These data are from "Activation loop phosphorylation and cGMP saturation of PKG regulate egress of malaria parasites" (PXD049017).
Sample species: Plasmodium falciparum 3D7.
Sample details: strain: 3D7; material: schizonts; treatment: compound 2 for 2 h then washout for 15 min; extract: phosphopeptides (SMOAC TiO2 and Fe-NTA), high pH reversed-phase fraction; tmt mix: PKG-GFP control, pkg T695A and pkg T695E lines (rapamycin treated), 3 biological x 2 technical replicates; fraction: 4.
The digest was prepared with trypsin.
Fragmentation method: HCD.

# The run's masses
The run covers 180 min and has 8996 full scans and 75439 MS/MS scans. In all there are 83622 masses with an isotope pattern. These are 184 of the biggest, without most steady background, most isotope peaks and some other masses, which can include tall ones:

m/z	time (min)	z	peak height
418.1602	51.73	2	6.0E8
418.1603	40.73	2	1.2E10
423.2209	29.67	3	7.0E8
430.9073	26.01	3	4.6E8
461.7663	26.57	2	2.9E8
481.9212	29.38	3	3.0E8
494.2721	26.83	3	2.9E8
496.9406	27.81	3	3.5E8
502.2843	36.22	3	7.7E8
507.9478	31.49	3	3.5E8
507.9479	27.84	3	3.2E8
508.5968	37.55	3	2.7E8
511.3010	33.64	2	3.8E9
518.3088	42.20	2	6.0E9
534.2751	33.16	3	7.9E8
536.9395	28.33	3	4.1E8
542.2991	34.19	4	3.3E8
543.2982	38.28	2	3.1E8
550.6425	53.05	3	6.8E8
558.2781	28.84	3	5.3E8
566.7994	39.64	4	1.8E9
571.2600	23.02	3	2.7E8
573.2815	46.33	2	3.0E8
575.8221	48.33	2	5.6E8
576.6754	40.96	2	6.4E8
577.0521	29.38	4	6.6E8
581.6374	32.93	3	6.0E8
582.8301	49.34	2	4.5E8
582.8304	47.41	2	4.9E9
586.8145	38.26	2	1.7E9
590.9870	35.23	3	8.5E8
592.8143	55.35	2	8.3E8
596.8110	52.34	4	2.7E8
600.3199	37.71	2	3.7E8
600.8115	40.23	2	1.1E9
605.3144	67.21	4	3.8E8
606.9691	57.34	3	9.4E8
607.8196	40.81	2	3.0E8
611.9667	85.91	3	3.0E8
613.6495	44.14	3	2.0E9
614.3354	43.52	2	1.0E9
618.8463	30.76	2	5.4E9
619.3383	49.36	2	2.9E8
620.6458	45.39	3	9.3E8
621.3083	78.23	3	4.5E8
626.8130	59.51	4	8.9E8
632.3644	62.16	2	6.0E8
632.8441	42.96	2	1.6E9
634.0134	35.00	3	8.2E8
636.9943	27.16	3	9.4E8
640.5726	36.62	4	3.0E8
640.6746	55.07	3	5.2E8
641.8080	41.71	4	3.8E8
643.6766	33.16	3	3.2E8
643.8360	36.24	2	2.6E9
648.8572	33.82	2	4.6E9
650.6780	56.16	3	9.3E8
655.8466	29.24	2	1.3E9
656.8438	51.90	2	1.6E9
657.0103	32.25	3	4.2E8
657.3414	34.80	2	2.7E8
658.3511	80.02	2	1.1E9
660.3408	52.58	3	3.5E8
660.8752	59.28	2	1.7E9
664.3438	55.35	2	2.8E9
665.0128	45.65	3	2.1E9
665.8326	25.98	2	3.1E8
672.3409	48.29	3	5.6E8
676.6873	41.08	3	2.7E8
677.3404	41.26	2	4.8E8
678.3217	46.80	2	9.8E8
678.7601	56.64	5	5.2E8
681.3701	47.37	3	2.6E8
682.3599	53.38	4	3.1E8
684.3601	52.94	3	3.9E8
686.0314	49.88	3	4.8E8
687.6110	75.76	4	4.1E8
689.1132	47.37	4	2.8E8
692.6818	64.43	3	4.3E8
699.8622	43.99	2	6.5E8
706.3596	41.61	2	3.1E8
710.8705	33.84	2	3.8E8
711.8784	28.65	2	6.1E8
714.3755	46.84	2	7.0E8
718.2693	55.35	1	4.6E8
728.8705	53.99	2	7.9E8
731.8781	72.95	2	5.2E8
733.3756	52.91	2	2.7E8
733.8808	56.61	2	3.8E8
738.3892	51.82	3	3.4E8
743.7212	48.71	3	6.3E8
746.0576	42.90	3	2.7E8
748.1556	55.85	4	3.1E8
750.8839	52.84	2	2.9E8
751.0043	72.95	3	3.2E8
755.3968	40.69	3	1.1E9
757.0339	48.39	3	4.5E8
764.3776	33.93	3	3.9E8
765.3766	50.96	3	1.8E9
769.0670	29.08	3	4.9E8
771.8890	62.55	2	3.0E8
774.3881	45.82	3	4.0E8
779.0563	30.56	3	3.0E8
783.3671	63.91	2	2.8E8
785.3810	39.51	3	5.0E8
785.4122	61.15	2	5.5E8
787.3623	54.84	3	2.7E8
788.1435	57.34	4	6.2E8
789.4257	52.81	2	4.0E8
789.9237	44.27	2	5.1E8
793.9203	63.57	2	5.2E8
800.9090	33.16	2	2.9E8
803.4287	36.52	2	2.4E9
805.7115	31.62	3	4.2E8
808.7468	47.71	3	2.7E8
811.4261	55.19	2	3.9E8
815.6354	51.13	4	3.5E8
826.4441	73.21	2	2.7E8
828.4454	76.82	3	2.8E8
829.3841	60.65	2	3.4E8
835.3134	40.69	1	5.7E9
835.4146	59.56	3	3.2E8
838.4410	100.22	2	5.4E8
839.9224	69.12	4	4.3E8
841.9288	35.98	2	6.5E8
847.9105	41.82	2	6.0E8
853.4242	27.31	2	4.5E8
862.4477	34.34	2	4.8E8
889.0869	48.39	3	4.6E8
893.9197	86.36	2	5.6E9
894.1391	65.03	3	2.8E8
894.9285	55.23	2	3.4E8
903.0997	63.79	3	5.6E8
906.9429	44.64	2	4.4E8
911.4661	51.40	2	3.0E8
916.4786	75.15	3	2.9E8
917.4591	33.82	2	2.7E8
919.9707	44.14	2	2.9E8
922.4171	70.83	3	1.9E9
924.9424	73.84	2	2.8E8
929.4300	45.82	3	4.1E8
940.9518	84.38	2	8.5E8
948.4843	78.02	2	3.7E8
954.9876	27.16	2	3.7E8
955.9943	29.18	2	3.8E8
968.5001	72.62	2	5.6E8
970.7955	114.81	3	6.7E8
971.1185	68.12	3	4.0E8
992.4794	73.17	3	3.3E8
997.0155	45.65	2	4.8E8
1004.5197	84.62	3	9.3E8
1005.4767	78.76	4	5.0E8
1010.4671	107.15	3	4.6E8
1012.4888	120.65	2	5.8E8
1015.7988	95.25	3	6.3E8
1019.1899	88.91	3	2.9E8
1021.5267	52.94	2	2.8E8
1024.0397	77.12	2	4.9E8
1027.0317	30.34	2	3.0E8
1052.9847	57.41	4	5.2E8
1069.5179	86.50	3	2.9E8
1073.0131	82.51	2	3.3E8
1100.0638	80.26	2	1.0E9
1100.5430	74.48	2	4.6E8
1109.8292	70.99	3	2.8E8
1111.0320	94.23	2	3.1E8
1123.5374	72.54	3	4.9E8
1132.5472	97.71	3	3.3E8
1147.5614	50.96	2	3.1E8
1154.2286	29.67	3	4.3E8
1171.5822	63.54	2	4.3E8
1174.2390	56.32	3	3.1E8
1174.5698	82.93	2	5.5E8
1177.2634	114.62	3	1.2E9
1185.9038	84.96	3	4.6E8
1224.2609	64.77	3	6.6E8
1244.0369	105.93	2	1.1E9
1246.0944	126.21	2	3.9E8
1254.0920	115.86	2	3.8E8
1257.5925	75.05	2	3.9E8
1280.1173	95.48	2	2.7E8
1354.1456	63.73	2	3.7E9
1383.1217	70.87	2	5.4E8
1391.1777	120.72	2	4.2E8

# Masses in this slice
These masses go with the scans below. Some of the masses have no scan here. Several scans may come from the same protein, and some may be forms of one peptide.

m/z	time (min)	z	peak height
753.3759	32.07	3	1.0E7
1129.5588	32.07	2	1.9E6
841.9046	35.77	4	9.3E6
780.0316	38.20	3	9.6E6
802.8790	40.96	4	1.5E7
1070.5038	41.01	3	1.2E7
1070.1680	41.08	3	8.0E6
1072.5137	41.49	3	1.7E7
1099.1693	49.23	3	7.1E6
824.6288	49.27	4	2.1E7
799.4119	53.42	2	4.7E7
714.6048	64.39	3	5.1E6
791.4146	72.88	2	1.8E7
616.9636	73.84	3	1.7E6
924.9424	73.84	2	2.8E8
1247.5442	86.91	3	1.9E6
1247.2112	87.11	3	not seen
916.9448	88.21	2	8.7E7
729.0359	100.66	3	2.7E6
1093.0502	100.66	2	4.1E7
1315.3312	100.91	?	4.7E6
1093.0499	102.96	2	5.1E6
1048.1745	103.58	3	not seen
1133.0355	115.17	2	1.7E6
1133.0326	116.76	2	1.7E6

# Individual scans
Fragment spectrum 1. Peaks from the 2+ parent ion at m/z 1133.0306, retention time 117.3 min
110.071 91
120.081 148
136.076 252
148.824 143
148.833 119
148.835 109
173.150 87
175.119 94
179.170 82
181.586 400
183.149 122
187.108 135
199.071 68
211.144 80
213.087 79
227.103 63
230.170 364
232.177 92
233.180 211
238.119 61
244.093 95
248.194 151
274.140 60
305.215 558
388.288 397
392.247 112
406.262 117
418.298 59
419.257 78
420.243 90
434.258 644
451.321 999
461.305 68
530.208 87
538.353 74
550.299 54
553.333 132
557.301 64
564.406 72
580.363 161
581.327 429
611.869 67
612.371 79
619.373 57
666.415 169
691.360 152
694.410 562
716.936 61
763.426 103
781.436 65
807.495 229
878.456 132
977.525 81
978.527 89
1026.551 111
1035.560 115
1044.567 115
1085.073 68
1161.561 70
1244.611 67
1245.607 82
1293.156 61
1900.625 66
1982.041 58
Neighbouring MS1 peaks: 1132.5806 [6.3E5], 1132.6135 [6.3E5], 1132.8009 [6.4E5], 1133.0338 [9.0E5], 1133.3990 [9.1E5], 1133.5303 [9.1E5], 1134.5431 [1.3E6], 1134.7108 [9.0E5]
Suggested sequence: [+304.2071]-EFIITS[+79.9663]DVDS[+79.9663]NEK[+304.2071]
Certainty: 0.55
Next best: [+304.2071]-EFIIT[+79.9663]SDVDS[+79.9663]NEK[+304.2071], 0.40; [+304.2071]-EFIIT[+79.9663]S[+79.9663]DVDSNEK[+304.2071], 0.05
Source protein: Uncharacterized protein (PF3D7_1014900, Q8IJP6)
Assigned peaks (first sequence): imm(F) at 120.081, intact tag at 305.215, a1 at 406.262, b1 at 434.258, y1 at 451.321, a2 at 553.333, y2 at 580.363, b2 at 581.327, a3 at 666.415, b3 at 694.410, y4-H3PO4 at 763.426, b4 at 807.495, y5-H3PO4 at 878.456, y6-H3PO4 at 977.525, y6-H3PO4 iso1 at 978.527

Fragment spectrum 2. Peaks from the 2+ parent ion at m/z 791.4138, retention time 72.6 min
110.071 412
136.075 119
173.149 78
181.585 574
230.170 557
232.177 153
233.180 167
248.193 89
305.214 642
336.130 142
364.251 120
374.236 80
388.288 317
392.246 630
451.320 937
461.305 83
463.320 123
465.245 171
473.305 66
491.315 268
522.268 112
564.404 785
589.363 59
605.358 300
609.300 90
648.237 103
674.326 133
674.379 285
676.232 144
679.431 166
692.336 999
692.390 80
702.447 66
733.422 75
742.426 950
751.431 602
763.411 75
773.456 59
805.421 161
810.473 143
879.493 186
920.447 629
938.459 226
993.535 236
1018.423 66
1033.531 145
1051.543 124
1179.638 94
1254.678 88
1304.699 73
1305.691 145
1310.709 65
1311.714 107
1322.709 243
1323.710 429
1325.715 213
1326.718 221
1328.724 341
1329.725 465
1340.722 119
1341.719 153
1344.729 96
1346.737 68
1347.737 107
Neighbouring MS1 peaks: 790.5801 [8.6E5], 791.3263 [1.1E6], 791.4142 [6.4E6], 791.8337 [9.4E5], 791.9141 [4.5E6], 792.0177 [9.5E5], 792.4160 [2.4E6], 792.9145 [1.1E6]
Suggested sequence: [+304.2071]-SVNS[+79.9663]MDIK[+304.2071]
Certainty: 0.99
Source protein: Uncharacterized protein (PF3D7_1014900, Q8IJP6)
Assigned peaks: intact tag at 305.214, a1 at 364.251, b1 at 392.246, y1 at 451.320, a2 at 463.320, b2-H2O at 473.305, b2 at 491.315, y2 at 564.404, b3 at 605.358, b4-H3PO4 at 674.379, y3 at 679.431, p-H3PO4 2+ at 742.426, b5-H3PO4 at 805.421, y4 at 810.473, y5-H3PO4 at 879.493, b6-H3PO4 at 920.447, y6-H3PO4 at 993.535, b6 at 1018.423, b7-H3PO4 at 1033.531

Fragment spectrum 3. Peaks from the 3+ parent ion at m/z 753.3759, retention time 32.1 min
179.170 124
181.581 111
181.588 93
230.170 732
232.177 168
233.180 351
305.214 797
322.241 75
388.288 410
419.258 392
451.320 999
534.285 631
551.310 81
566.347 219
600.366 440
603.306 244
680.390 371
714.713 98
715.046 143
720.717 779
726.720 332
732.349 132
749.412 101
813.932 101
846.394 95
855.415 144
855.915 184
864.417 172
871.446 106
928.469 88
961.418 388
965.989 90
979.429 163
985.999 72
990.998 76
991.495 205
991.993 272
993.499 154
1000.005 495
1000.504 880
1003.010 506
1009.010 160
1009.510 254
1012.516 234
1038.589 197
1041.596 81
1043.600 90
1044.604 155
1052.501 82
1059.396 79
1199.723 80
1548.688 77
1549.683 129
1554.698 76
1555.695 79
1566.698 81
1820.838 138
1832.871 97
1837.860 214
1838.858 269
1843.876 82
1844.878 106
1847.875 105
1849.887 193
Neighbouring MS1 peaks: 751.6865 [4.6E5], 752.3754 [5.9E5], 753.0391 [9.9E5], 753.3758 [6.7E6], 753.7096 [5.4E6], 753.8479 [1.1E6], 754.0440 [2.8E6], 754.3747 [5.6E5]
Suggested sequence: [+304.2071]-NDS[+79.9663]ENDSK[+304.2071]NDK[+304.2071]
Certainty: 0.99
Source protein: Uncharacterized protein (PF3D7_1014900, Q8IJP6)
Assigned peaks: intact tag at 305.214, b1 at 419.258, y1 at 451.320, b2 at 534.285, y2 at 566.347, y5 2+ at 600.366, b3-H3PO4 at 603.306, y3 at 680.390, p-H3PO4 3+ at 720.717, b4-H3PO4 at 732.349, internal NDSK[+304.2071] at 749.412, y9-H3PO4 2+ at 813.932, b5-H3PO4 at 846.394, b10-H3PO4 2+ at 855.415, b10-H3PO4 2+ iso1 at 855.915, y10-H3PO4 2+ at 871.446, b6-H3PO4 at 961.418, b6 at 1059.396, y5 at 1199.723

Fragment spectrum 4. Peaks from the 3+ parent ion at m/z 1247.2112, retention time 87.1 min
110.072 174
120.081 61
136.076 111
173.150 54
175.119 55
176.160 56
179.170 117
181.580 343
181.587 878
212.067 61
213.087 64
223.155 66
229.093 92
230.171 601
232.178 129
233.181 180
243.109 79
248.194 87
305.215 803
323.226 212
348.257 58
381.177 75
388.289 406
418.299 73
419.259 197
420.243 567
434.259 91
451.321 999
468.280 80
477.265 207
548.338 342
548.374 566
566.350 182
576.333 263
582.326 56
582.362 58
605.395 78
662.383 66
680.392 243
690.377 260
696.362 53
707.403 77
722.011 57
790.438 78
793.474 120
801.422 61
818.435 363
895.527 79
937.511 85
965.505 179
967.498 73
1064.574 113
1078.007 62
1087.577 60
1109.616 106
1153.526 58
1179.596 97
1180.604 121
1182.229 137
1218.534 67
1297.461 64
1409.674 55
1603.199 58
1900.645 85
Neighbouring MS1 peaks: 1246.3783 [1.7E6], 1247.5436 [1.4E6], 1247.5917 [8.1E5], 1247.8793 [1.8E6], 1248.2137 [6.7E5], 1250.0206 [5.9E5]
Suggested sequence: [+304.2071]-DGVNQFVDES[+79.9663]TNEEERDS[+79.9663]DNTTLNDK[+304.2071]
Certainty: 0.40
Next best: [+304.2071]-DGVNQFVDES[+79.9663]T[+79.9663]NEEERDSDNTTLNDK[+304.2071], 0.40; [+304.2071]-DGVNQFVDEST[+79.9663]NEEERDS[+79.9663]DNTTLNDK[+304.2071], 0.15
Source protein: Uncharacterized protein (PF3D7_1014900, Q8IJP6)
Assigned peaks (first sequence): imm(F) at 120.081, intact tag at 305.215, b1 at 420.243, y1 at 451.321, b2 at 477.265, a3 at 548.338, y2 at 566.350, b3 at 576.333, y3-H2O at 662.383, y3 at 680.392, b4 at 690.377, a5 at 790.438, y4 at 793.474, b5 at 818.435, a6 at 937.511, b6 at 965.505, b7 at 1064.574, y7 at 1109.616, b8 at 1179.596, b8 iso1 at 1180.604

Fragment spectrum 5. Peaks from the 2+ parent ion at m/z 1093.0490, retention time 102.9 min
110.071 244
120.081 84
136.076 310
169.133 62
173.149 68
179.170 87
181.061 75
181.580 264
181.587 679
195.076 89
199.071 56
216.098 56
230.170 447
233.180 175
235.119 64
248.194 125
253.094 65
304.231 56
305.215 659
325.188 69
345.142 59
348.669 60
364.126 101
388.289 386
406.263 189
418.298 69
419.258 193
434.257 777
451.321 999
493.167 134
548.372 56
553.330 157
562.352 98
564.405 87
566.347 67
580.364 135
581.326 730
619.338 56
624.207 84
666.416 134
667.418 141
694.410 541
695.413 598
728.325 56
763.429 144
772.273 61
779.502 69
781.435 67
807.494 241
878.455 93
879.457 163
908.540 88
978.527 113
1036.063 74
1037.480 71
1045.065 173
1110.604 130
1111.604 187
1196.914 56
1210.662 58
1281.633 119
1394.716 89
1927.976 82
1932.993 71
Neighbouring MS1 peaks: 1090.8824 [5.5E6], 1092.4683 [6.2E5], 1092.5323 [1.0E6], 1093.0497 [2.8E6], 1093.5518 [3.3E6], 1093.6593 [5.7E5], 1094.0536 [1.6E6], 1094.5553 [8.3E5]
Suggested sequence: [+304.2071]-EFIITSDVDS[+79.9663]NEK[+304.2071]
Certainty: 0.95
Source protein: Uncharacterized protein (PF3D7_1014900, Q8IJP6)
Assigned peaks: imm(F) at 120.081, intact tag at 305.215, a1 at 406.263, b1 at 434.257, y1 at 451.321, a2 at 553.330, y2-H2O at 562.352, y2 at 580.364, b2 at 581.326, a3 at 666.416, b3 at 694.410, y4-H3PO4 at 763.429, a4 at 779.502, b4 at 807.494, y5-H3PO4 at 878.455, b5 at 908.540, b7 at 1110.604

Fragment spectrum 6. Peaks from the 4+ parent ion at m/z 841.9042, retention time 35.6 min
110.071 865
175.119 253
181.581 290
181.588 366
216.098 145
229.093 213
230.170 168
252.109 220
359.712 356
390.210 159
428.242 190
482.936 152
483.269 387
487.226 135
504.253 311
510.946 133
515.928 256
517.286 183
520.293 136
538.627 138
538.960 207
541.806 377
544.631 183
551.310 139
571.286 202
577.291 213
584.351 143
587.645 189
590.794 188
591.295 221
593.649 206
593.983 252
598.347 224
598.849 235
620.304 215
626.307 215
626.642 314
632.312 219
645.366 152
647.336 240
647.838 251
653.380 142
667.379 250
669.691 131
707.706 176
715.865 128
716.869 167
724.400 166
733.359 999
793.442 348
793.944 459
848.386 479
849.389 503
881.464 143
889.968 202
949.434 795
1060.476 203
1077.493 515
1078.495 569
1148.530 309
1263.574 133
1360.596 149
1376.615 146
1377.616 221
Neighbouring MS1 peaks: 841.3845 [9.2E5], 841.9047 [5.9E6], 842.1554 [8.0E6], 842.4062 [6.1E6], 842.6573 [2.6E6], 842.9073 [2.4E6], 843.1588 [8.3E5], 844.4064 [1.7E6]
Suggested sequence: [+304.2071]-RSTS[+79.9663]HINLHNTTEINNAQTDTQNNTR
Certainty: 0.60
Next best: [+304.2071]-RS[+79.9663]TSHINLHNTTEINNAQTDTQNNTR, 0.20; [+304.2071]-RST[+79.9663]SHINLHNTTEINNAQTDTQNNTR, 0.15
Source protein: Uncharacterized protein (PF3D7_1014900, Q8IJP6)
Assigned peaks (first sequence): imm(H) at 110.071, y1 at 175.119, internal NT at 216.098, internal NN at 229.093, internal HN at 252.109, b4-H3PO4 2+ at 359.712, y3 at 390.210, b5-H3PO4 2+ at 428.242, y4-NH3 at 487.226, y4 at 504.253, b7-H3PO4 2+ at 541.806, b7 2+ at 590.794, b7 2+ iso1 at 591.295, b8-H3PO4 2+ at 598.347, b8-H3PO4 2+ iso1 at 598.849, y5 at 632.312, b8 2+ at 647.336, b8 2+ iso1 at 647.838, b9 2+ at 715.865, y6 at 733.359, y7 at 848.386, y7 iso1 at 849.389, y8 at 949.434, y9 at 1077.493, y9 iso1 at 1078.495, y10 at 1148.530, y12 at 1376.615, y12 iso1 at 1377.616

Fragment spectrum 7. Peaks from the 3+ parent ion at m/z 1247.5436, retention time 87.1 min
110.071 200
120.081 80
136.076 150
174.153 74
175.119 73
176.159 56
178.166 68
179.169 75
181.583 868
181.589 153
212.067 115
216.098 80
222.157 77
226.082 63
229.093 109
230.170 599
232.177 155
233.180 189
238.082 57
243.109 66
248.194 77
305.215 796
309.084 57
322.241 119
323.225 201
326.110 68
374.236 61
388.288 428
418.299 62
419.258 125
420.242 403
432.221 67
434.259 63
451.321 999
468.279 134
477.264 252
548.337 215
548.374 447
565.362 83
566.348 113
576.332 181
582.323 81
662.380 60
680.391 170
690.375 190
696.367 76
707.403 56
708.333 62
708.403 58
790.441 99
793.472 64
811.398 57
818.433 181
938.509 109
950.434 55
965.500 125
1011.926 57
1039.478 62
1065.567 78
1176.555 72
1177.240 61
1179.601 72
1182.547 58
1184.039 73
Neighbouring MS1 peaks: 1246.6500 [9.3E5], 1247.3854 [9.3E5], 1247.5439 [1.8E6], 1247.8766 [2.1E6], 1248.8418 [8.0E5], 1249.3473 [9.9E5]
Suggested sequence: [+304.2071]-DGVNQFVDES[+79.9663]TNEEERDS[+79.9663]DNTTLNDK[+304.2071] with an M+1 precursor
Certainty: 0.20
Next best: [+304.2071]-DGVNQFVDESTNEEERDS[+79.9663]DNTT[+79.9663]LNDK[+304.2071] with an M+1 precursor, 0.10; [+304.2071]-DGVNQFVDES[+79.9663]TNEEERDSDNTT[+79.9663]LNDK[+304.2071] with an M+1 precursor, 0.10; [+304.2071]-DGVNQFVDESTNEEERDS[+79.9663]DNT[+79.9663]TLNDK[+304.2071] with an M+1 precursor, 0.10
Source protein: Uncharacterized protein (PF3D7_1014900, Q8IJP6), if the peptide is right
Assigned peaks (first sequence): imm(F) at 120.081, intact tag at 305.215, b1 at 420.242, y1 at 451.321, b2 at 477.264, a3 at 548.337, y2 at 566.348, b3 at 576.332, y3-H2O at 662.380, y3 at 680.391, b4 at 690.375, a5 at 790.441, y4 at 793.472, b5 at 818.433, b6 at 965.500, b8 at 1179.601

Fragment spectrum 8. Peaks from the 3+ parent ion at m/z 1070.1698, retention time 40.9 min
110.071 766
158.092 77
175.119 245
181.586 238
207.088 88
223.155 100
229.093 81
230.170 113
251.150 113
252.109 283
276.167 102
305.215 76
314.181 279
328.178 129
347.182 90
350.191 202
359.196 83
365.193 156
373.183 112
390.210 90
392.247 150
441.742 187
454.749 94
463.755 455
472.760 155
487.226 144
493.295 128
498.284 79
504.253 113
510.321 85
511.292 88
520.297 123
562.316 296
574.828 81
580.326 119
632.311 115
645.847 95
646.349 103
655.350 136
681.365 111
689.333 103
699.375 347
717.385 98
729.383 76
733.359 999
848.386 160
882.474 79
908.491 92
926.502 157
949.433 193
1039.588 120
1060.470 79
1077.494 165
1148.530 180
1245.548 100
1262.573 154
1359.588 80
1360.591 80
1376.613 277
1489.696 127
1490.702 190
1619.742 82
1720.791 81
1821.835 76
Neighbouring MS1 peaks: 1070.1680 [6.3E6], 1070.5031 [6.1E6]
Suggested sequence: [+304.2071]-STS[+79.9663]HINLHNTTEINNAQTDTQNNTR
Certainty: 0.95
Source protein: Uncharacterized protein (PF3D7_1014900, Q8IJP6)
Assigned peaks: imm(H) at 110.071, y1-NH3 at 158.092, y1 at 175.119, internal HI-CO at 223.155, internal NN at 229.093, internal HI at 251.150, internal HN at 252.109, y2 at 276.167, intact tag at 305.215, b4-H3PO4 2+ at 350.191, internal HIN at 365.193, y3-NH3 at 373.183, y3 at 390.210, b1 at 392.247, b6-H3PO4 2+ at 463.755, y4-NH3 at 487.226, b2 at 493.295, y4 at 504.253, b7-H3PO4 2+ at 520.297, b3-H3PO4 at 562.316, y5 at 632.311, b9-H3PO4 2+ at 645.847, b9-H3PO4 2+ iso1 at 646.349, b4-H3PO4 at 699.375, y6 at 733.359, y7 at 848.386, b6-H3PO4 at 926.502, y8 at 949.433, b7-H3PO4 at 1039.588, y9-NH3 at 1060.470, y9 at 1077.494, y10 at 1148.530, y11-NH3 at 1245.548, y11 at 1262.573, y12-NH3 at 1359.588, y12-NH3 iso1 at 1360.591, y12 at 1376.613

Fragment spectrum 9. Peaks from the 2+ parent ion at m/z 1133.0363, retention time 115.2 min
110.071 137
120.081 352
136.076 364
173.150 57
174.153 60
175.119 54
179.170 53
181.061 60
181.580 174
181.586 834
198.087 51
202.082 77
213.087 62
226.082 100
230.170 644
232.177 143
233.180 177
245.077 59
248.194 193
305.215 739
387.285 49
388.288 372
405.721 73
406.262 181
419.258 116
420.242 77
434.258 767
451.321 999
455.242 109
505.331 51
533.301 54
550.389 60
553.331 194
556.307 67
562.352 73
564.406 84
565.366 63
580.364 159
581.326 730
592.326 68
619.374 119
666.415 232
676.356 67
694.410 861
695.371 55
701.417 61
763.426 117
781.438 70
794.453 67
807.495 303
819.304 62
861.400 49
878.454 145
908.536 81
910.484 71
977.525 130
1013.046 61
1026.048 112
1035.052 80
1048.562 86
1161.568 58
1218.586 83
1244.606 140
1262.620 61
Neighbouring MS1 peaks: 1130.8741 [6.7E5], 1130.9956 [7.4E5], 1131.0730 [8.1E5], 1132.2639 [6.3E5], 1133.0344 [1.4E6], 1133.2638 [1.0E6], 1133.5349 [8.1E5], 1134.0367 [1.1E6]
Compared with scan 5, this peptide measures about 79.97 Da heavier. Recurring here: that scan's b1, b2, b3, b4, b5, y1 and y2.
Suggested sequence: [+304.2071]-EFIITS[+79.9663]DVDS[+79.9663]NEK[+304.2071]
Certainty: 0.90
Next best: [+304.2071]-EFIIT[+79.9663]SDVDS[+79.9663]NEK[+304.2071], 0.10
Source protein: Uncharacterized protein (PF3D7_1014900, Q8IJP6)
Assigned peaks (first sequence): imm(F) at 120.081, intact tag at 305.215, a1 at 406.262, b1 at 434.258, y1 at 451.321, a2 at 553.331, y2-H2O at 562.352, y2 at 580.364, b2 at 581.326, a3 at 666.415, b3 at 694.410, y4-H3PO4 at 763.426, b4 at 807.495, y4 at 861.400, y5-H3PO4 at 878.454, b5 at 908.536, y6-H3PO4 at 977.525

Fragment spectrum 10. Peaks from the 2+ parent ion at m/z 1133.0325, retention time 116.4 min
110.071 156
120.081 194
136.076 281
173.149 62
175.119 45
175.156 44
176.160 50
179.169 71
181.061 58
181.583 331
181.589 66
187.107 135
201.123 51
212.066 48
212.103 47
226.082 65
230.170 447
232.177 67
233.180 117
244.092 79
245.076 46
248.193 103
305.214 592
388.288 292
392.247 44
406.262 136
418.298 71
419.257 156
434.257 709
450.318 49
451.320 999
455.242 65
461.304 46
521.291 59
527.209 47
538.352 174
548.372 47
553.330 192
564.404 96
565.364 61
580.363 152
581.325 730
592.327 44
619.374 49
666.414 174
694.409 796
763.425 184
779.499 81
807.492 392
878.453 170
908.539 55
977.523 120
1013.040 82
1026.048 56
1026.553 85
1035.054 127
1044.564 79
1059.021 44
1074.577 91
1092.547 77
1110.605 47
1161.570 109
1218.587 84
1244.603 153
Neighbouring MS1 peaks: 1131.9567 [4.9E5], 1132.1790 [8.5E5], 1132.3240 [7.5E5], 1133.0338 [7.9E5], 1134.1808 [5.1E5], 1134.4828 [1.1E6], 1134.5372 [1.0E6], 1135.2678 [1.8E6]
Same precursor as scan 9. The peaks in common include that scan's b1, b2, b3, b4, b5, y1 and y2.
Suggested sequence: [+304.2071]-EFIITS[+79.9663]DVDS[+79.9663]NEK[+304.2071]
Certainty: 0.95
Source protein: Uncharacterized protein (PF3D7_1014900, Q8IJP6)
Assigned peaks: imm(F) at 120.081, internal NE-H2O at 226.082, internal NE at 244.092, intact tag at 305.214, a1 at 406.262, b1 at 434.257, y1 at 451.320, a2 at 553.330, y2 at 580.363, b2 at 581.325, a3 at 666.414, b3 at 694.409, y4-H3PO4 at 763.425, a4 at 779.499, b4 at 807.492, y5-H3PO4 at 878.453, b5 at 908.539, y6-H3PO4 at 977.523, y7-H3PO4 at 1092.547

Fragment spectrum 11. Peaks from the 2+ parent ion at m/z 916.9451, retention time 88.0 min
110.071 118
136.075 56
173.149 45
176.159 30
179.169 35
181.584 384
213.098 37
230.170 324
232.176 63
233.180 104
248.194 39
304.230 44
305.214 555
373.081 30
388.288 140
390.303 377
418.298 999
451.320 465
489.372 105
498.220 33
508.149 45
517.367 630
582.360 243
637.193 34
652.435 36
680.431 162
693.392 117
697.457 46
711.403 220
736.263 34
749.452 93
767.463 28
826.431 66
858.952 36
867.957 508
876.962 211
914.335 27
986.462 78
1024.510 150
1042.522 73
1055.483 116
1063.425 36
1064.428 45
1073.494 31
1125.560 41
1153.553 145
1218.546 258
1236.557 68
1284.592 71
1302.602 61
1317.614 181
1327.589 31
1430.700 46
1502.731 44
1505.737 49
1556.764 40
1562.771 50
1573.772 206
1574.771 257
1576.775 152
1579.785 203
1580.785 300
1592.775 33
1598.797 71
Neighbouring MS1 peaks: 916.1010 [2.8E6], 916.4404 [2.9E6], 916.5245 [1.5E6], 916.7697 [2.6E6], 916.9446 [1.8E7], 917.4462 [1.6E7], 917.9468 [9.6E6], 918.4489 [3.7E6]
Suggested sequence: [+304.2071]-LVYS[+79.9663]C[+57.0215]DEMK[+304.2071]
Certainty: 0.99
Source protein: Uncharacterized protein (PF3D7_1014900, Q8IJP6)
Assigned peaks: imm(Y) at 136.075, intact tag at 305.214, a1 at 390.303, b1 at 418.298, y1 at 451.320, a2 at 489.372, b2 at 517.367, y2 at 582.360, a3 at 652.435, b3 at 680.431, y3-H2O at 693.392, y3 at 711.403, b4-H3PO4 at 749.452, y4 at 826.431, p-H3PO4 2+ at 867.957, y5 at 986.462, b6-H3PO4 at 1024.510, y6-H3PO4 at 1055.483, b7-H3PO4 at 1153.553, y7-H3PO4 at 1218.546, b8-H3PO4 at 1284.592, y8-H3PO4 at 1317.614

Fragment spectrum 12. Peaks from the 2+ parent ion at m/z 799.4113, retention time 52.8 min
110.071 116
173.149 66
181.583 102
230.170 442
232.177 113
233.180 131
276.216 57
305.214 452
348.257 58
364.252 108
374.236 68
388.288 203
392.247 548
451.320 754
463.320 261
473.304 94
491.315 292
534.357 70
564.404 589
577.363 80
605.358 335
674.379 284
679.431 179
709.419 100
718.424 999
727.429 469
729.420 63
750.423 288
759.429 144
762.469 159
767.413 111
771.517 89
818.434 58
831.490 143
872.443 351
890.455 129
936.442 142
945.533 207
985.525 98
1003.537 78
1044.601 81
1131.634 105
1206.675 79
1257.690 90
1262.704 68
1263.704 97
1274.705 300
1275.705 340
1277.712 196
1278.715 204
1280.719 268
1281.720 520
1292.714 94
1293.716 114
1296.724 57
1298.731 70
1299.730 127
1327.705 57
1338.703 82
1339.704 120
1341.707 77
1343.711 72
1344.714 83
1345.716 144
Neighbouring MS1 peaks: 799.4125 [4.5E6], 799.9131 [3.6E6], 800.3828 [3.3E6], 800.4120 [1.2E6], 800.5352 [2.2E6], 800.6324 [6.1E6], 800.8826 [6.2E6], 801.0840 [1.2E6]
Compared with scan 2, the neutral mass is about 15.99 Da heavier. The peaks in common include scan 2's b1, b2, b3, y1, y2 and y3.
Suggested sequence: [+304.2071]-SVNS[+79.9663]M[+15.9949]DIK[+304.2071]
Certainty: 0.99
Source protein: Uncharacterized protein (PF3D7_1014900, Q8IJP6)
Assigned peaks: intact tag at 305.214, a1 at 364.252, b1 at 392.247, y1 at 451.320, a2 at 463.320, b2-H2O at 473.304, b2 at 491.315, y2 at 564.404, a3 at 577.363, b3 at 605.358, b4-H3PO4 at 674.379, y3 at 679.431, p-H3PO4 2+ at 750.423, y4-CH4SO at 762.469, p-CH4SO 2+ at 767.413, b6-H3PO4 at 936.442

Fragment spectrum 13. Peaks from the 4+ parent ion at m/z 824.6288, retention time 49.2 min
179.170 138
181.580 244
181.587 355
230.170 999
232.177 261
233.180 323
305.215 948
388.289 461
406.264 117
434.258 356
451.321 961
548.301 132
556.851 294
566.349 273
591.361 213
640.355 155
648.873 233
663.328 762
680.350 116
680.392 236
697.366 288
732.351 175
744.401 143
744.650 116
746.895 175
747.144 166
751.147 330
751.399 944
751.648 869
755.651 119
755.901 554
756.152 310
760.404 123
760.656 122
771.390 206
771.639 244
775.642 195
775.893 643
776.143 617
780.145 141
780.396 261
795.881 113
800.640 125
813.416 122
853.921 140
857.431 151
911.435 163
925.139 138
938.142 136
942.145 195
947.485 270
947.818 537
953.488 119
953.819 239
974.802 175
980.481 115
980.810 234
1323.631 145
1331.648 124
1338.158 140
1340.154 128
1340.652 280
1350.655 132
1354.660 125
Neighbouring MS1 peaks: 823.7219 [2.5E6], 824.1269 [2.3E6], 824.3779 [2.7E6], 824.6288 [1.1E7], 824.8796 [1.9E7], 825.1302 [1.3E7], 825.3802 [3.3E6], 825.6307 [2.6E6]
Relative to scan 3, the neutral mass is about 1037.38 Da heavier. The peaks in common include that scan's y1, y2 and y3.
Suggested sequence: [+304.2071]-ENDS[+79.9663]K[+304.2071]NDS[+79.9663]ENDS[+79.9663]K[+304.2071]NDK[+304.2071]
Certainty: 0.95
Source protein: Uncharacterized protein (PF3D7_1014900, Q8IJP6)
Assigned peaks: intact tag at 305.215, a1 at 406.264, b1 at 434.258, y1 at 451.321, b2 at 548.301, y4 2+ at 556.851, y2 at 566.349, y5-H3PO4 2+ at 591.361, y5 2+ at 640.355, y6-H3PO4 2+ at 648.873, b3 at 663.328, y3 at 680.392, b7-H3PO4 2+ at 697.366, b4-H3PO4 at 732.351, y9-H3PO4 2+ at 853.921, y10-H3PO4 2+ at 911.435

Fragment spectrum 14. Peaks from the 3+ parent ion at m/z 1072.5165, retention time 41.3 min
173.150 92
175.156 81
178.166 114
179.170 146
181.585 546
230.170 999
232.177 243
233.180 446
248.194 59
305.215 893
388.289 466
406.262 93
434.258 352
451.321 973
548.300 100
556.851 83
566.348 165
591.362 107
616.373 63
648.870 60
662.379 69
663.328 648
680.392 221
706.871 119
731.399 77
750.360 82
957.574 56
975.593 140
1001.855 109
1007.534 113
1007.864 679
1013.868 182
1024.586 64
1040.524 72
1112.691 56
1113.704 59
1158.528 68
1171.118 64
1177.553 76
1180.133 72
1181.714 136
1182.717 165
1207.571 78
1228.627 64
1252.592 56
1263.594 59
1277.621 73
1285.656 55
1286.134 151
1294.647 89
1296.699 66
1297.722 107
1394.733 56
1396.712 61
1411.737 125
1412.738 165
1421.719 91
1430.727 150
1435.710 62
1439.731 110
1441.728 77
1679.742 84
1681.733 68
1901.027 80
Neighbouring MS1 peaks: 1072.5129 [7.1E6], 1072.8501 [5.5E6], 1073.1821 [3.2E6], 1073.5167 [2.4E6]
Relative to scan 13, this peptide measures about 79.96 Da lighter. Shared peaks include that scan's b1, b2, b3, y1, y2, y3 and y4 2+.
Suggested sequence: [+304.2071]-ENDSK[+304.2071]NDS[+79.9663]ENDS[+79.9663]K[+304.2071]NDK[+304.2071]
Certainty: 0.99
Source protein: Uncharacterized protein (PF3D7_1014900, Q8IJP6)
Assigned peaks: intact tag at 305.215, a1 at 406.262, b1 at 434.258, y1 at 451.321, b2 at 548.300, y4 2+ at 556.851, y2 at 566.348, y5-H3PO4 2+ at 591.362, y6-H3PO4 2+ at 648.870, y3-H2O at 662.379, b3 at 663.328, y3 at 680.392, b4 at 750.360, y4 at 1112.691, y4 iso1 at 1113.704, y5-H3PO4 at 1181.714, y5-H3PO4 iso1 at 1182.717, b6 at 1296.699, b7 at 1411.737, b7 iso1 at 1412.738

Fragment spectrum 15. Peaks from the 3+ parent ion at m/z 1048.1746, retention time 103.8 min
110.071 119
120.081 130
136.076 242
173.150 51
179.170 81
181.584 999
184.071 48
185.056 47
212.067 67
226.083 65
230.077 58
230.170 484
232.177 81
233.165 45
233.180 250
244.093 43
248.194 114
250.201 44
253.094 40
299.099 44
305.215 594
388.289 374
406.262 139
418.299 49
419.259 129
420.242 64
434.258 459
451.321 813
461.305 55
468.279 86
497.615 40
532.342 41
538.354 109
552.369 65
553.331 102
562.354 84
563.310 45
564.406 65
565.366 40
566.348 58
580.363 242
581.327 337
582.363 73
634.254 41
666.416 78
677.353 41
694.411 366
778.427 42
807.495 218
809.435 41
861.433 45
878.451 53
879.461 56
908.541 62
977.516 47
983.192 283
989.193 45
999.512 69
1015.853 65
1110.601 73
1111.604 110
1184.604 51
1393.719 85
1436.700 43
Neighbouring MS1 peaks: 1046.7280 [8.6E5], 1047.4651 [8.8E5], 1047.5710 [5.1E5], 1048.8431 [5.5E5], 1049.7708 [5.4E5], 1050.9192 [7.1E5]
Against scan 9, this peptide measures about 877.44 Da heavier. The peaks in common include scan 9's b1, b2, b3, b4, b5, y1 and y2.
Suggested sequence: [+304.2071]-EFIITSDVDS[+79.9663]NEK[+304.2071]S[+79.9663]NDEK[+304.2071]
Certainty: 0.85
Next best: [+304.2071]-EFIITS[+79.9663]DVDSNEK[+304.2071]S[+79.9663]NDEK[+304.2071], 0.10
Source protein: Uncharacterized protein (PF3D7_1014900, Q8IJP6)
Assigned peaks (first sequence): imm(F) at 120.081, intact tag at 305.215, a1 at 406.262, b1 at 434.258, y1 at 451.321, a2 at 553.331, y2-H2O at 562.354, b2-H2O at 563.310, y2 at 580.363, b2 at 581.327, a3 at 666.416, b3 at 694.411, b4 at 807.495, y4 at 809.435, y5-H3PO4 at 878.451, y5-H3PO4 iso1 at 879.461, b5 at 908.541, b7 at 1110.601, b10-H3PO4 at 1393.719

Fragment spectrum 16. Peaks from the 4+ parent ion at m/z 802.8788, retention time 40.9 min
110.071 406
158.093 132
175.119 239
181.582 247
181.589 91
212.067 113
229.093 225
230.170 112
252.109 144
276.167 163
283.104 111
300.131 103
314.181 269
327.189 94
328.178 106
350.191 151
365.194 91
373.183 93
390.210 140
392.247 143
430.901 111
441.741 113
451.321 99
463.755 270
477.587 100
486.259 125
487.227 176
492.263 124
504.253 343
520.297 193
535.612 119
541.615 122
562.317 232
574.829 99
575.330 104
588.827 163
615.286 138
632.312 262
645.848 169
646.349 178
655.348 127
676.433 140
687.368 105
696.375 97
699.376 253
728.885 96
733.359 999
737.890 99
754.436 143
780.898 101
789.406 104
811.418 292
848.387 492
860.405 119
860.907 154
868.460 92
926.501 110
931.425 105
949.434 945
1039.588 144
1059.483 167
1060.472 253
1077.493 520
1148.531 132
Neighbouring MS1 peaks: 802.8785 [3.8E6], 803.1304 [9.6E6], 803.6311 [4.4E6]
The same neutral mass as scan 8, at another charge and at about the same time. Recurring here: scan 8's y3, y4, y5, y6, y7, y8, y9 and y10.
Suggested sequence: [+304.2071]-STS[+79.9663]HINLHNTTEINNAQTDTQNNTR
Certainty: 0.60
Next best: [+304.2071]-ST[+79.9663]SHINLHNTTEINNAQTDTQNNTR, 0.35
Source protein: Uncharacterized protein (PF3D7_1014900, Q8IJP6)
Assigned peaks (first sequence): imm(H) at 110.071, y1-NH3 at 158.093, y1 at 175.119, internal NN at 229.093, internal HN at 252.109, y2 at 276.167, internal NNA at 300.131, b4-H3PO4 2+ at 350.191, internal HIN at 365.194, y3-NH3 at 373.183, y3 at 390.210, b1 at 392.247, b6-H3PO4 2+ at 463.755, y4-NH3 at 487.227, y4 at 504.253, b7-H3PO4 2+ at 520.297, b3-H3PO4 at 562.317, b8-H3PO4 2+ at 588.827, y5-NH3 at 615.286, y5 at 632.312, b9-H3PO4 2+ at 645.848, b9-H3PO4 2+ iso1 at 646.349, b10-H3PO4 2+ at 696.375, b4-H3PO4 at 699.376, y6 at 733.359, b12-H3PO4 2+ at 811.418, y7 at 848.387, b12 2+ at 860.405, b12 2+ iso1 at 860.907, b6-H3PO4 at 926.501, y8-H2O at 931.425, y8 at 949.434, b7-H3PO4 at 1039.588, y9-H2O at 1059.483, y9-NH3 at 1060.472, y9 at 1077.493, y10 at 1148.531

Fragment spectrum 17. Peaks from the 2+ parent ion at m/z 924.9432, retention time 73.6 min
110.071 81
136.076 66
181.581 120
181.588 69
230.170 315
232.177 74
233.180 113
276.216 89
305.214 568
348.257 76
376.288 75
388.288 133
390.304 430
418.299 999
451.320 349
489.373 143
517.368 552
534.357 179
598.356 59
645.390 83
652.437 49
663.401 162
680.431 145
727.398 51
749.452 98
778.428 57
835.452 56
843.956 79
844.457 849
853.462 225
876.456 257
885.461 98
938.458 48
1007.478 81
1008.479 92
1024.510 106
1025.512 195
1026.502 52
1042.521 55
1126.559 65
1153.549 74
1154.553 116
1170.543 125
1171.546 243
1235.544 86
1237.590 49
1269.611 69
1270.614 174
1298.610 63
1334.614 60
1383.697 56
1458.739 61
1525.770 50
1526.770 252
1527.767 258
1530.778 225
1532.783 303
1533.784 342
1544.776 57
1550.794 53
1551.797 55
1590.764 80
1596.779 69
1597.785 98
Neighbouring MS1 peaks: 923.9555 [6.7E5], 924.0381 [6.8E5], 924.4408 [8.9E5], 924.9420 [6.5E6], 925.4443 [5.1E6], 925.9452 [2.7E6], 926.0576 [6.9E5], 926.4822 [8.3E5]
Relative to scan 11, the neutral mass is about 16.00 Da heavier. The peaks in common include that scan's b1, b2, b3 and y1. Shifted by that mass: scan 11's y2 to 598.356, y3 to 727.398.
Suggested sequence: [+304.2071]-LVYS[+79.9663]C[+57.0215]DEM[+15.9949]K[+304.2071]
Certainty: 0.99
Source protein: Uncharacterized protein (PF3D7_1014900, Q8IJP6)
Assigned peaks: imm(Y) at 136.076, intact tag at 305.214, a1 at 390.304, b1 at 418.299, y1 at 451.320, a2 at 489.373, b2 at 517.368, y2-CH4SO at 534.357, y2 at 598.356, a3 at 652.437, y3-CH4SO at 663.401, b3 at 680.431, y3 at 727.398, b4-H3PO4 at 749.452, y4-CH4SO at 778.428, y5-CH4SO at 938.458, b6-H3PO4 at 1024.510, b7-H3PO4 at 1153.549

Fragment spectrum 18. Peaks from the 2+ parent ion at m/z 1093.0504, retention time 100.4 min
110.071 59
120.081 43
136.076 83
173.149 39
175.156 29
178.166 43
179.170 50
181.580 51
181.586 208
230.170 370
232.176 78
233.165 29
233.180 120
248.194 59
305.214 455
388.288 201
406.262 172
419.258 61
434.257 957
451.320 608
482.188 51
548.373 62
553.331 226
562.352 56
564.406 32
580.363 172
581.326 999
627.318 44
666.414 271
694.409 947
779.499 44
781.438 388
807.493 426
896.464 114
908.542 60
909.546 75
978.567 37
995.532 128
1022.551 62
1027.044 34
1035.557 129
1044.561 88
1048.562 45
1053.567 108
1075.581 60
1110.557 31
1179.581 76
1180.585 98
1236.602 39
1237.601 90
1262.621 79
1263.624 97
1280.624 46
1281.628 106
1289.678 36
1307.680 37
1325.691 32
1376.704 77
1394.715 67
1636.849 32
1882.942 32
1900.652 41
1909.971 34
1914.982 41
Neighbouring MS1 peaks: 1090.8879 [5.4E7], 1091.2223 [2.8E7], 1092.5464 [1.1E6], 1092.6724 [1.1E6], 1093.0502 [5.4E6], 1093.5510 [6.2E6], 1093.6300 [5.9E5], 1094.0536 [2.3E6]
Same precursor as scan 5, but 2 min earlier. A modification may sit on another residue here, which would move the fragments between the two sites. Shared peaks include that scan's b1, b2, b3, b4, b5, y1 and y2.
Suggested sequence: [+304.2071]-EFIITS[+79.9663]DVDSNEK[+304.2071]
Certainty: 0.98
Source protein: Uncharacterized protein (PF3D7_1014900, Q8IJP6)
Assigned peaks: imm(F) at 120.081, intact tag at 305.214, a1 at 406.262, b1 at 434.257, y1 at 451.320, a2 at 553.331, y2-H2O at 562.352, y2 at 580.363, b2 at 581.326, a3 at 666.414, b3 at 694.409, a4 at 779.499, y4 at 781.438, b4 at 807.493, y5 at 896.464, b5 at 908.542, y6 at 995.532, y7 at 1110.557, y8-H3PO4 at 1179.581, y8-H3PO4 iso1 at 1180.585, y9-H3PO4 at 1280.624

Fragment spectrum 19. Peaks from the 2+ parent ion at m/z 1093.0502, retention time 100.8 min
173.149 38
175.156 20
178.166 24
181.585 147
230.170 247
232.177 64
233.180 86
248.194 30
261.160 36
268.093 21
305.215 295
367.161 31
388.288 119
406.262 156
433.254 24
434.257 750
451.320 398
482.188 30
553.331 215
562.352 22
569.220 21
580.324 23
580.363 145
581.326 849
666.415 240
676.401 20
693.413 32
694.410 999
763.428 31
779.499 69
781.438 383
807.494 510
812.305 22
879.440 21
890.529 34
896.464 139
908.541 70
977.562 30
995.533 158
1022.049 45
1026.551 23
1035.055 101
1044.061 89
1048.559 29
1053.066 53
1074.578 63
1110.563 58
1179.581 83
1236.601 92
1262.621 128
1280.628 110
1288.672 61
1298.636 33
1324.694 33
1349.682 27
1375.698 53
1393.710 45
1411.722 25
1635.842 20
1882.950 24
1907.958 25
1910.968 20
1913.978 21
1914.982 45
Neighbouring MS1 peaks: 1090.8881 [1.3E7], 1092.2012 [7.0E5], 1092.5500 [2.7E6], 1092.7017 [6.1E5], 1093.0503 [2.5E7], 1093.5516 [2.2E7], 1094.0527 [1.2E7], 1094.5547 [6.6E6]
Same precursor as scan 18 and at about the same time. Shared peaks include scan 18's b4, b5, y1, y2, y4, y5, y6 and y7.
Suggested sequence: [+304.2071]-EFIITS[+79.9663]DVDSNEK[+304.2071]
Certainty: 0.95
Source protein: Uncharacterized protein (PF3D7_1014900, Q8IJP6)
Assigned peaks: internal FI at 261.160, intact tag at 305.215, a1 at 406.262, b1 at 434.257, y1 at 451.320, a2 at 553.331, y2-H2O at 562.352, y2 at 580.363, b2 at 581.326, a3 at 666.415, b3-H2O at 676.401, b3 at 694.410, y4-H2O at 763.428, a4 at 779.499, y4 at 781.438, b4 at 807.494, y5-NH3 at 879.440, b5-H2O at 890.529, y5 at 896.464, b5 at 908.541, b6-H3PO4 at 977.562, y6 at 995.533, p-H3PO4 2+ at 1044.061, y7 at 1110.563, y8-H3PO4 at 1179.581, y9-H3PO4 at 1280.628, b10-H3PO4 at 1393.710

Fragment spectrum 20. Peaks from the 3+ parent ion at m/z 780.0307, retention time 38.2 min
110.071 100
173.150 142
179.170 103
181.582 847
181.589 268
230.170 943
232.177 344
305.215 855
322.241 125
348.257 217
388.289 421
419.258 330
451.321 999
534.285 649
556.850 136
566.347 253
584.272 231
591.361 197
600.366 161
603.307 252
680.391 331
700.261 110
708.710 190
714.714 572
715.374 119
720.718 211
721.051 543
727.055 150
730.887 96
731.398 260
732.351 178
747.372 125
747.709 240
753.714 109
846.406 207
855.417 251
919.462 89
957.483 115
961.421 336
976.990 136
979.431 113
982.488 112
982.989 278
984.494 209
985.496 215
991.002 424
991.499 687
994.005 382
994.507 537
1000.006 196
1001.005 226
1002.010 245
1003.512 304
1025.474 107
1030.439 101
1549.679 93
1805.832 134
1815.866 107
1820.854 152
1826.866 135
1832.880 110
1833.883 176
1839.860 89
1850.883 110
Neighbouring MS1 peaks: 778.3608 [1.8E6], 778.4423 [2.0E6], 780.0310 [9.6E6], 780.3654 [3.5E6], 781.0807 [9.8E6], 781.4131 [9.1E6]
Relative to scan 3, the neutral mass is about 79.96 Da heavier. Shared peaks include that scan's b1, b2, y1, y2 and y3.
Suggested sequence: [+304.2071]-NDS[+79.9663]ENDS[+79.9663]K[+304.2071]NDK[+304.2071]
Certainty: 0.99
Source protein: Uncharacterized protein (PF3D7_1014900, Q8IJP6)
Assigned peaks: intact tag at 305.215, b1 at 419.258, y1 at 451.321, b2 at 534.285, y4 2+ at 556.850, y2 at 566.347, y5-H3PO4 2+ at 591.361, b3-H3PO4 at 603.307, y3 at 680.391, b4-H3PO4 at 732.351, p-H3PO4 3+ at 747.372, p-H3PO4 3+ iso1 at 747.709, b6-H3PO4 at 961.421

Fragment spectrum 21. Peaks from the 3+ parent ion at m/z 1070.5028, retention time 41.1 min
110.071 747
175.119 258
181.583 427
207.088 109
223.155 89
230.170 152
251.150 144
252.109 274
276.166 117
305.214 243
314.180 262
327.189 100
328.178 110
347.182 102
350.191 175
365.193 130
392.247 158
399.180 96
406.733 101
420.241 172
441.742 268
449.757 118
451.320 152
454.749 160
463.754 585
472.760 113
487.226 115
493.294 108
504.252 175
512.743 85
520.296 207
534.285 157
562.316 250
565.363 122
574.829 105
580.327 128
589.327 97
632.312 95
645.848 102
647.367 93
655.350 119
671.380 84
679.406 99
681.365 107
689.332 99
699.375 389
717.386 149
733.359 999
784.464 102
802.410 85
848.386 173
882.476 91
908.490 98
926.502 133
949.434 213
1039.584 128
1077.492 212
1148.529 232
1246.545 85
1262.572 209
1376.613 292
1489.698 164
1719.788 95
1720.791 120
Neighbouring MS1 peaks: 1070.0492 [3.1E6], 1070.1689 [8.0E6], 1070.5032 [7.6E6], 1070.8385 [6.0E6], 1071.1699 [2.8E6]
Suggested sequence: [+304.2071]-STS[+79.9663]HINLHNTTEINNAQTDTQNNTR with an M+1 precursor
Certainty: 0.98
Source protein: Uncharacterized protein (PF3D7_1014900, Q8IJP6)
Assigned peaks: imm(H) at 110.071, y1 at 175.119, internal HI-CO at 223.155, internal HI at 251.150, internal HN at 252.109, y2 at 276.166, intact tag at 305.214, b4-H3PO4 2+ at 350.191, internal HIN at 365.193, b1 at 392.247, b4 2+ at 399.180, b5-H3PO4 2+ at 406.733, b6-H3PO4 2+ at 463.754, y4-NH3 at 487.226, b2 at 493.294, y4 at 504.252, b6 2+ at 512.743, b7-H3PO4 2+ at 520.296, b3-H3PO4 at 562.316, y5 at 632.312, b9-H3PO4 2+ at 645.848, b4-H3PO4 at 699.375, y6 at 733.359, y7 at 848.386, b6-H3PO4 at 926.502, y8 at 949.434, b7-H3PO4 at 1039.584, y9 at 1077.492, y10 at 1148.529, y11 at 1262.572, y12 at 1376.613, b12 at 1719.788, b12 iso1 at 1720.791

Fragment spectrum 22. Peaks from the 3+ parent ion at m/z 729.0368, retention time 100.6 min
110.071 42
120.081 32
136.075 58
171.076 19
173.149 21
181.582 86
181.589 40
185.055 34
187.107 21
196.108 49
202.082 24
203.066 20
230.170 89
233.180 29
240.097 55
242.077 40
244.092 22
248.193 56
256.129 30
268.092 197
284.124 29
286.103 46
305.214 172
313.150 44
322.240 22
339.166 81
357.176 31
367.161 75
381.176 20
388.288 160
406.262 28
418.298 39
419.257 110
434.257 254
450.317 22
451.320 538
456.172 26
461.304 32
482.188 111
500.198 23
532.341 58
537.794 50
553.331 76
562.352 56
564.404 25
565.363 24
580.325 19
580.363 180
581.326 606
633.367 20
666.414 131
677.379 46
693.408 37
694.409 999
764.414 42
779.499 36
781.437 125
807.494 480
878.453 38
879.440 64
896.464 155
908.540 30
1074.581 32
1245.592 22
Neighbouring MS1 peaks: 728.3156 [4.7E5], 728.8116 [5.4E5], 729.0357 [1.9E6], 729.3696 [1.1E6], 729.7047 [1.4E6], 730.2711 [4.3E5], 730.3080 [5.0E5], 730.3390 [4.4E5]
The same neutral mass as scan 18, at another charge and at about the same time. Recurring here: that scan's b2, b3, b4, b5, y1, y2, y4 and y5.
Suggested sequence: [+304.2071]-EFIITS[+79.9663]DVDSNEK[+304.2071]
Certainty: 0.98
Source protein: Uncharacterized protein (PF3D7_1014900, Q8IJP6)
Assigned peaks: imm(F) at 120.081, internal DS-H2O at 185.055, internal SN at 202.082, internal DS at 203.066, internal NE at 244.092, intact tag at 305.214, a1 at 406.262, b1 at 434.257, y1 at 451.320, a2 at 553.331, y2-H2O at 562.352, y2 at 580.363, b2 at 581.326, a3 at 666.414, y3-NH3 at 677.379, b3 at 694.409, y4-NH3 at 764.414, a4 at 779.499, y4 at 781.437, b4 at 807.494, y5-H2O at 878.453, y5-NH3 at 879.440, y5 at 896.464, b5 at 908.540

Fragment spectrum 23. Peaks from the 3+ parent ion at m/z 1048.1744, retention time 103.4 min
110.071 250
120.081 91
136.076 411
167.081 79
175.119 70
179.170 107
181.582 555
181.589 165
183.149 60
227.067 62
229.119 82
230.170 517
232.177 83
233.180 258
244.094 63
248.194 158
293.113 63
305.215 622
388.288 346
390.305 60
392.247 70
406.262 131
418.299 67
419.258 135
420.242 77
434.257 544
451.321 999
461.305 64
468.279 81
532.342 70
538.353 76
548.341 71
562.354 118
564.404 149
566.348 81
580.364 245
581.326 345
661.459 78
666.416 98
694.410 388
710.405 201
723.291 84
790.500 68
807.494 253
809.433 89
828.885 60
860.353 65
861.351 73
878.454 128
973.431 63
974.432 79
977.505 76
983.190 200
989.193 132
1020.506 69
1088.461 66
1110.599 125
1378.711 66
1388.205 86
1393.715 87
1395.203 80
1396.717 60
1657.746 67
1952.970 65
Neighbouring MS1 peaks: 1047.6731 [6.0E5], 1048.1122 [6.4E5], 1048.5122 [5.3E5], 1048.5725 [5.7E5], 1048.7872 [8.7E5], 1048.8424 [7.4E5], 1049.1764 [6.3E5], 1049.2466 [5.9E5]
Same precursor as scan 15 and at about the same time. The peaks in common include scan 15's b1, b2, b3, b4, b7, y1, y2 and y4.
Suggested sequence: [+304.2071]-EFIITSDVDS[+79.9663]NEK[+304.2071]S[+79.9663]NDEK[+304.2071]
Certainty: 0.90
Next best: [+304.2071]-EFIITS[+79.9663]DVDSNEK[+304.2071]S[+79.9663]NDEK[+304.2071], 0.05
Source protein: Uncharacterized protein (PF3D7_1014900, Q8IJP6)
Assigned peaks (first sequence): imm(F) at 120.081, intact tag at 305.215, a1 at 406.262, b1 at 434.257, y1 at 451.321, y2-H2O at 562.354, y2 at 580.364, b2 at 581.326, a3 at 666.416, b3 at 694.410, b4 at 807.494, y4 at 809.433, y5-H3PO4 at 878.454, b7 at 1110.599, b10-H3PO4 at 1393.715

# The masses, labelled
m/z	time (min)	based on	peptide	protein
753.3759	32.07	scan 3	[+304.2071]-NDS[+79.9663]ENDSK[+304.2071]NDK[+304.2071]	Uncharacterized protein (Q8IJP6)
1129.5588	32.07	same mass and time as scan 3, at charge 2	[+304.2071]-NDS[+79.9663]ENDSK[+304.2071]NDK[+304.2071]	Uncharacterized protein (Q8IJP6)
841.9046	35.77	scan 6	[+304.2071]-RSTS[+79.9663]HINLHNTTEINNAQTDTQNNTR (site uncertain)	Uncharacterized protein (Q8IJP6)
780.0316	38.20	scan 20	[+304.2071]-NDS[+79.9663]ENDS[+79.9663]K[+304.2071]NDK[+304.2071]	Uncharacterized protein (Q8IJP6)
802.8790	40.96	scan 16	[+304.2071]-STS[+79.9663]HINLHNTTEINNAQTDTQNNTR (site uncertain)	Uncharacterized protein (Q8IJP6)
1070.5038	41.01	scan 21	[+304.2071]-STS[+79.9663]HINLHNTTEINNAQTDTQNNTR with an M+1 precursor	Uncharacterized protein (Q8IJP6)
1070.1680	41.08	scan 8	[+304.2071]-STS[+79.9663]HINLHNTTEINNAQTDTQNNTR	Uncharacterized protein (Q8IJP6)
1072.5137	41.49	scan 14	[+304.2071]-ENDSK[+304.2071]NDS[+79.9663]ENDS[+79.9663]K[+304.2071]NDK[+304.2071]	Uncharacterized protein (Q8IJP6)
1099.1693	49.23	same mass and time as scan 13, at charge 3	[+304.2071]-ENDS[+79.9663]K[+304.2071]NDS[+79.9663]ENDS[+79.9663]K[+304.2071]NDK[+304.2071]	Uncharacterized protein (Q8IJP6)
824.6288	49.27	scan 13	[+304.2071]-ENDS[+79.9663]K[+304.2071]NDS[+79.9663]ENDS[+79.9663]K[+304.2071]NDK[+304.2071]	Uncharacterized protein (Q8IJP6)
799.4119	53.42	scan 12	[+304.2071]-SVNS[+79.9663]M[+15.9949]DIK[+304.2071]	Uncharacterized protein (Q8IJP6)
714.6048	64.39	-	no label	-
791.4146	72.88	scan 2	[+304.2071]-SVNS[+79.9663]MDIK[+304.2071]	Uncharacterized protein (Q8IJP6)
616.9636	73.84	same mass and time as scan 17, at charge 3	[+304.2071]-LVYS[+79.9663]C[+57.0215]DEM[+15.9949]K[+304.2071]	Uncharacterized protein (Q8IJP6)
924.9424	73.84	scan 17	[+304.2071]-LVYS[+79.9663]C[+57.0215]DEM[+15.9949]K[+304.2071]	Uncharacterized protein (Q8IJP6)
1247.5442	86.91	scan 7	[+304.2071]-DGVNQFVDES[+79.9663]TNEEERDS[+79.9663]DNTTLNDK[+304.2071] with an M+1 precursor (only a guess)	Uncharacterized protein (Q8IJP6), if the peptide is right
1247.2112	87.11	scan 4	[+304.2071]-DGVNQFVDES[+79.9663]TNEEERDS[+79.9663]DNTTLNDK[+304.2071] (site uncertain)	Uncharacterized protein (Q8IJP6)
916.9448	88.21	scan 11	[+304.2071]-LVYS[+79.9663]C[+57.0215]DEMK[+304.2071]	Uncharacterized protein (Q8IJP6)
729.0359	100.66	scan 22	[+304.2071]-EFIITS[+79.9663]DVDSNEK[+304.2071]	Uncharacterized protein (Q8IJP6)
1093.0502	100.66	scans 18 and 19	[+304.2071]-EFIITS[+79.9663]DVDSNEK[+304.2071]	Uncharacterized protein (Q8IJP6)
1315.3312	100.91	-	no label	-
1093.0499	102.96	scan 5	[+304.2071]-EFIITSDVDS[+79.9663]NEK[+304.2071]	Uncharacterized protein (Q8IJP6)
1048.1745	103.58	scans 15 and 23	[+304.2071]-EFIITSDVDS[+79.9663]NEK[+304.2071]S[+79.9663]NDEK[+304.2071] (site uncertain)	Uncharacterized protein (Q8IJP6)
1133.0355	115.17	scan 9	[+304.2071]-EFIITS[+79.9663]DVDS[+79.9663]NEK[+304.2071] (site uncertain)	Uncharacterized protein (Q8IJP6)
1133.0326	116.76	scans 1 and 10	[+304.2071]-EFIITS[+79.9663]DVDS[+79.9663]NEK[+304.2071]	Uncharacterized protein (Q8IJP6)

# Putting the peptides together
- Scans 1, 2, 3, 4, 5, 6, 8, 9, 10, 11, 12, 13, 14, 15, 16, 17, 18, 19, 20, 21, 22 and 23: 9 peptides of Uncharacterized protein (PF3D7_1014900, Q8IJP6). These scans cover residues 480-495, 842-867, 884-892, 908-933, 979-996 and 1101-1108 of its 2279 residues. Scan 7 may belong here too.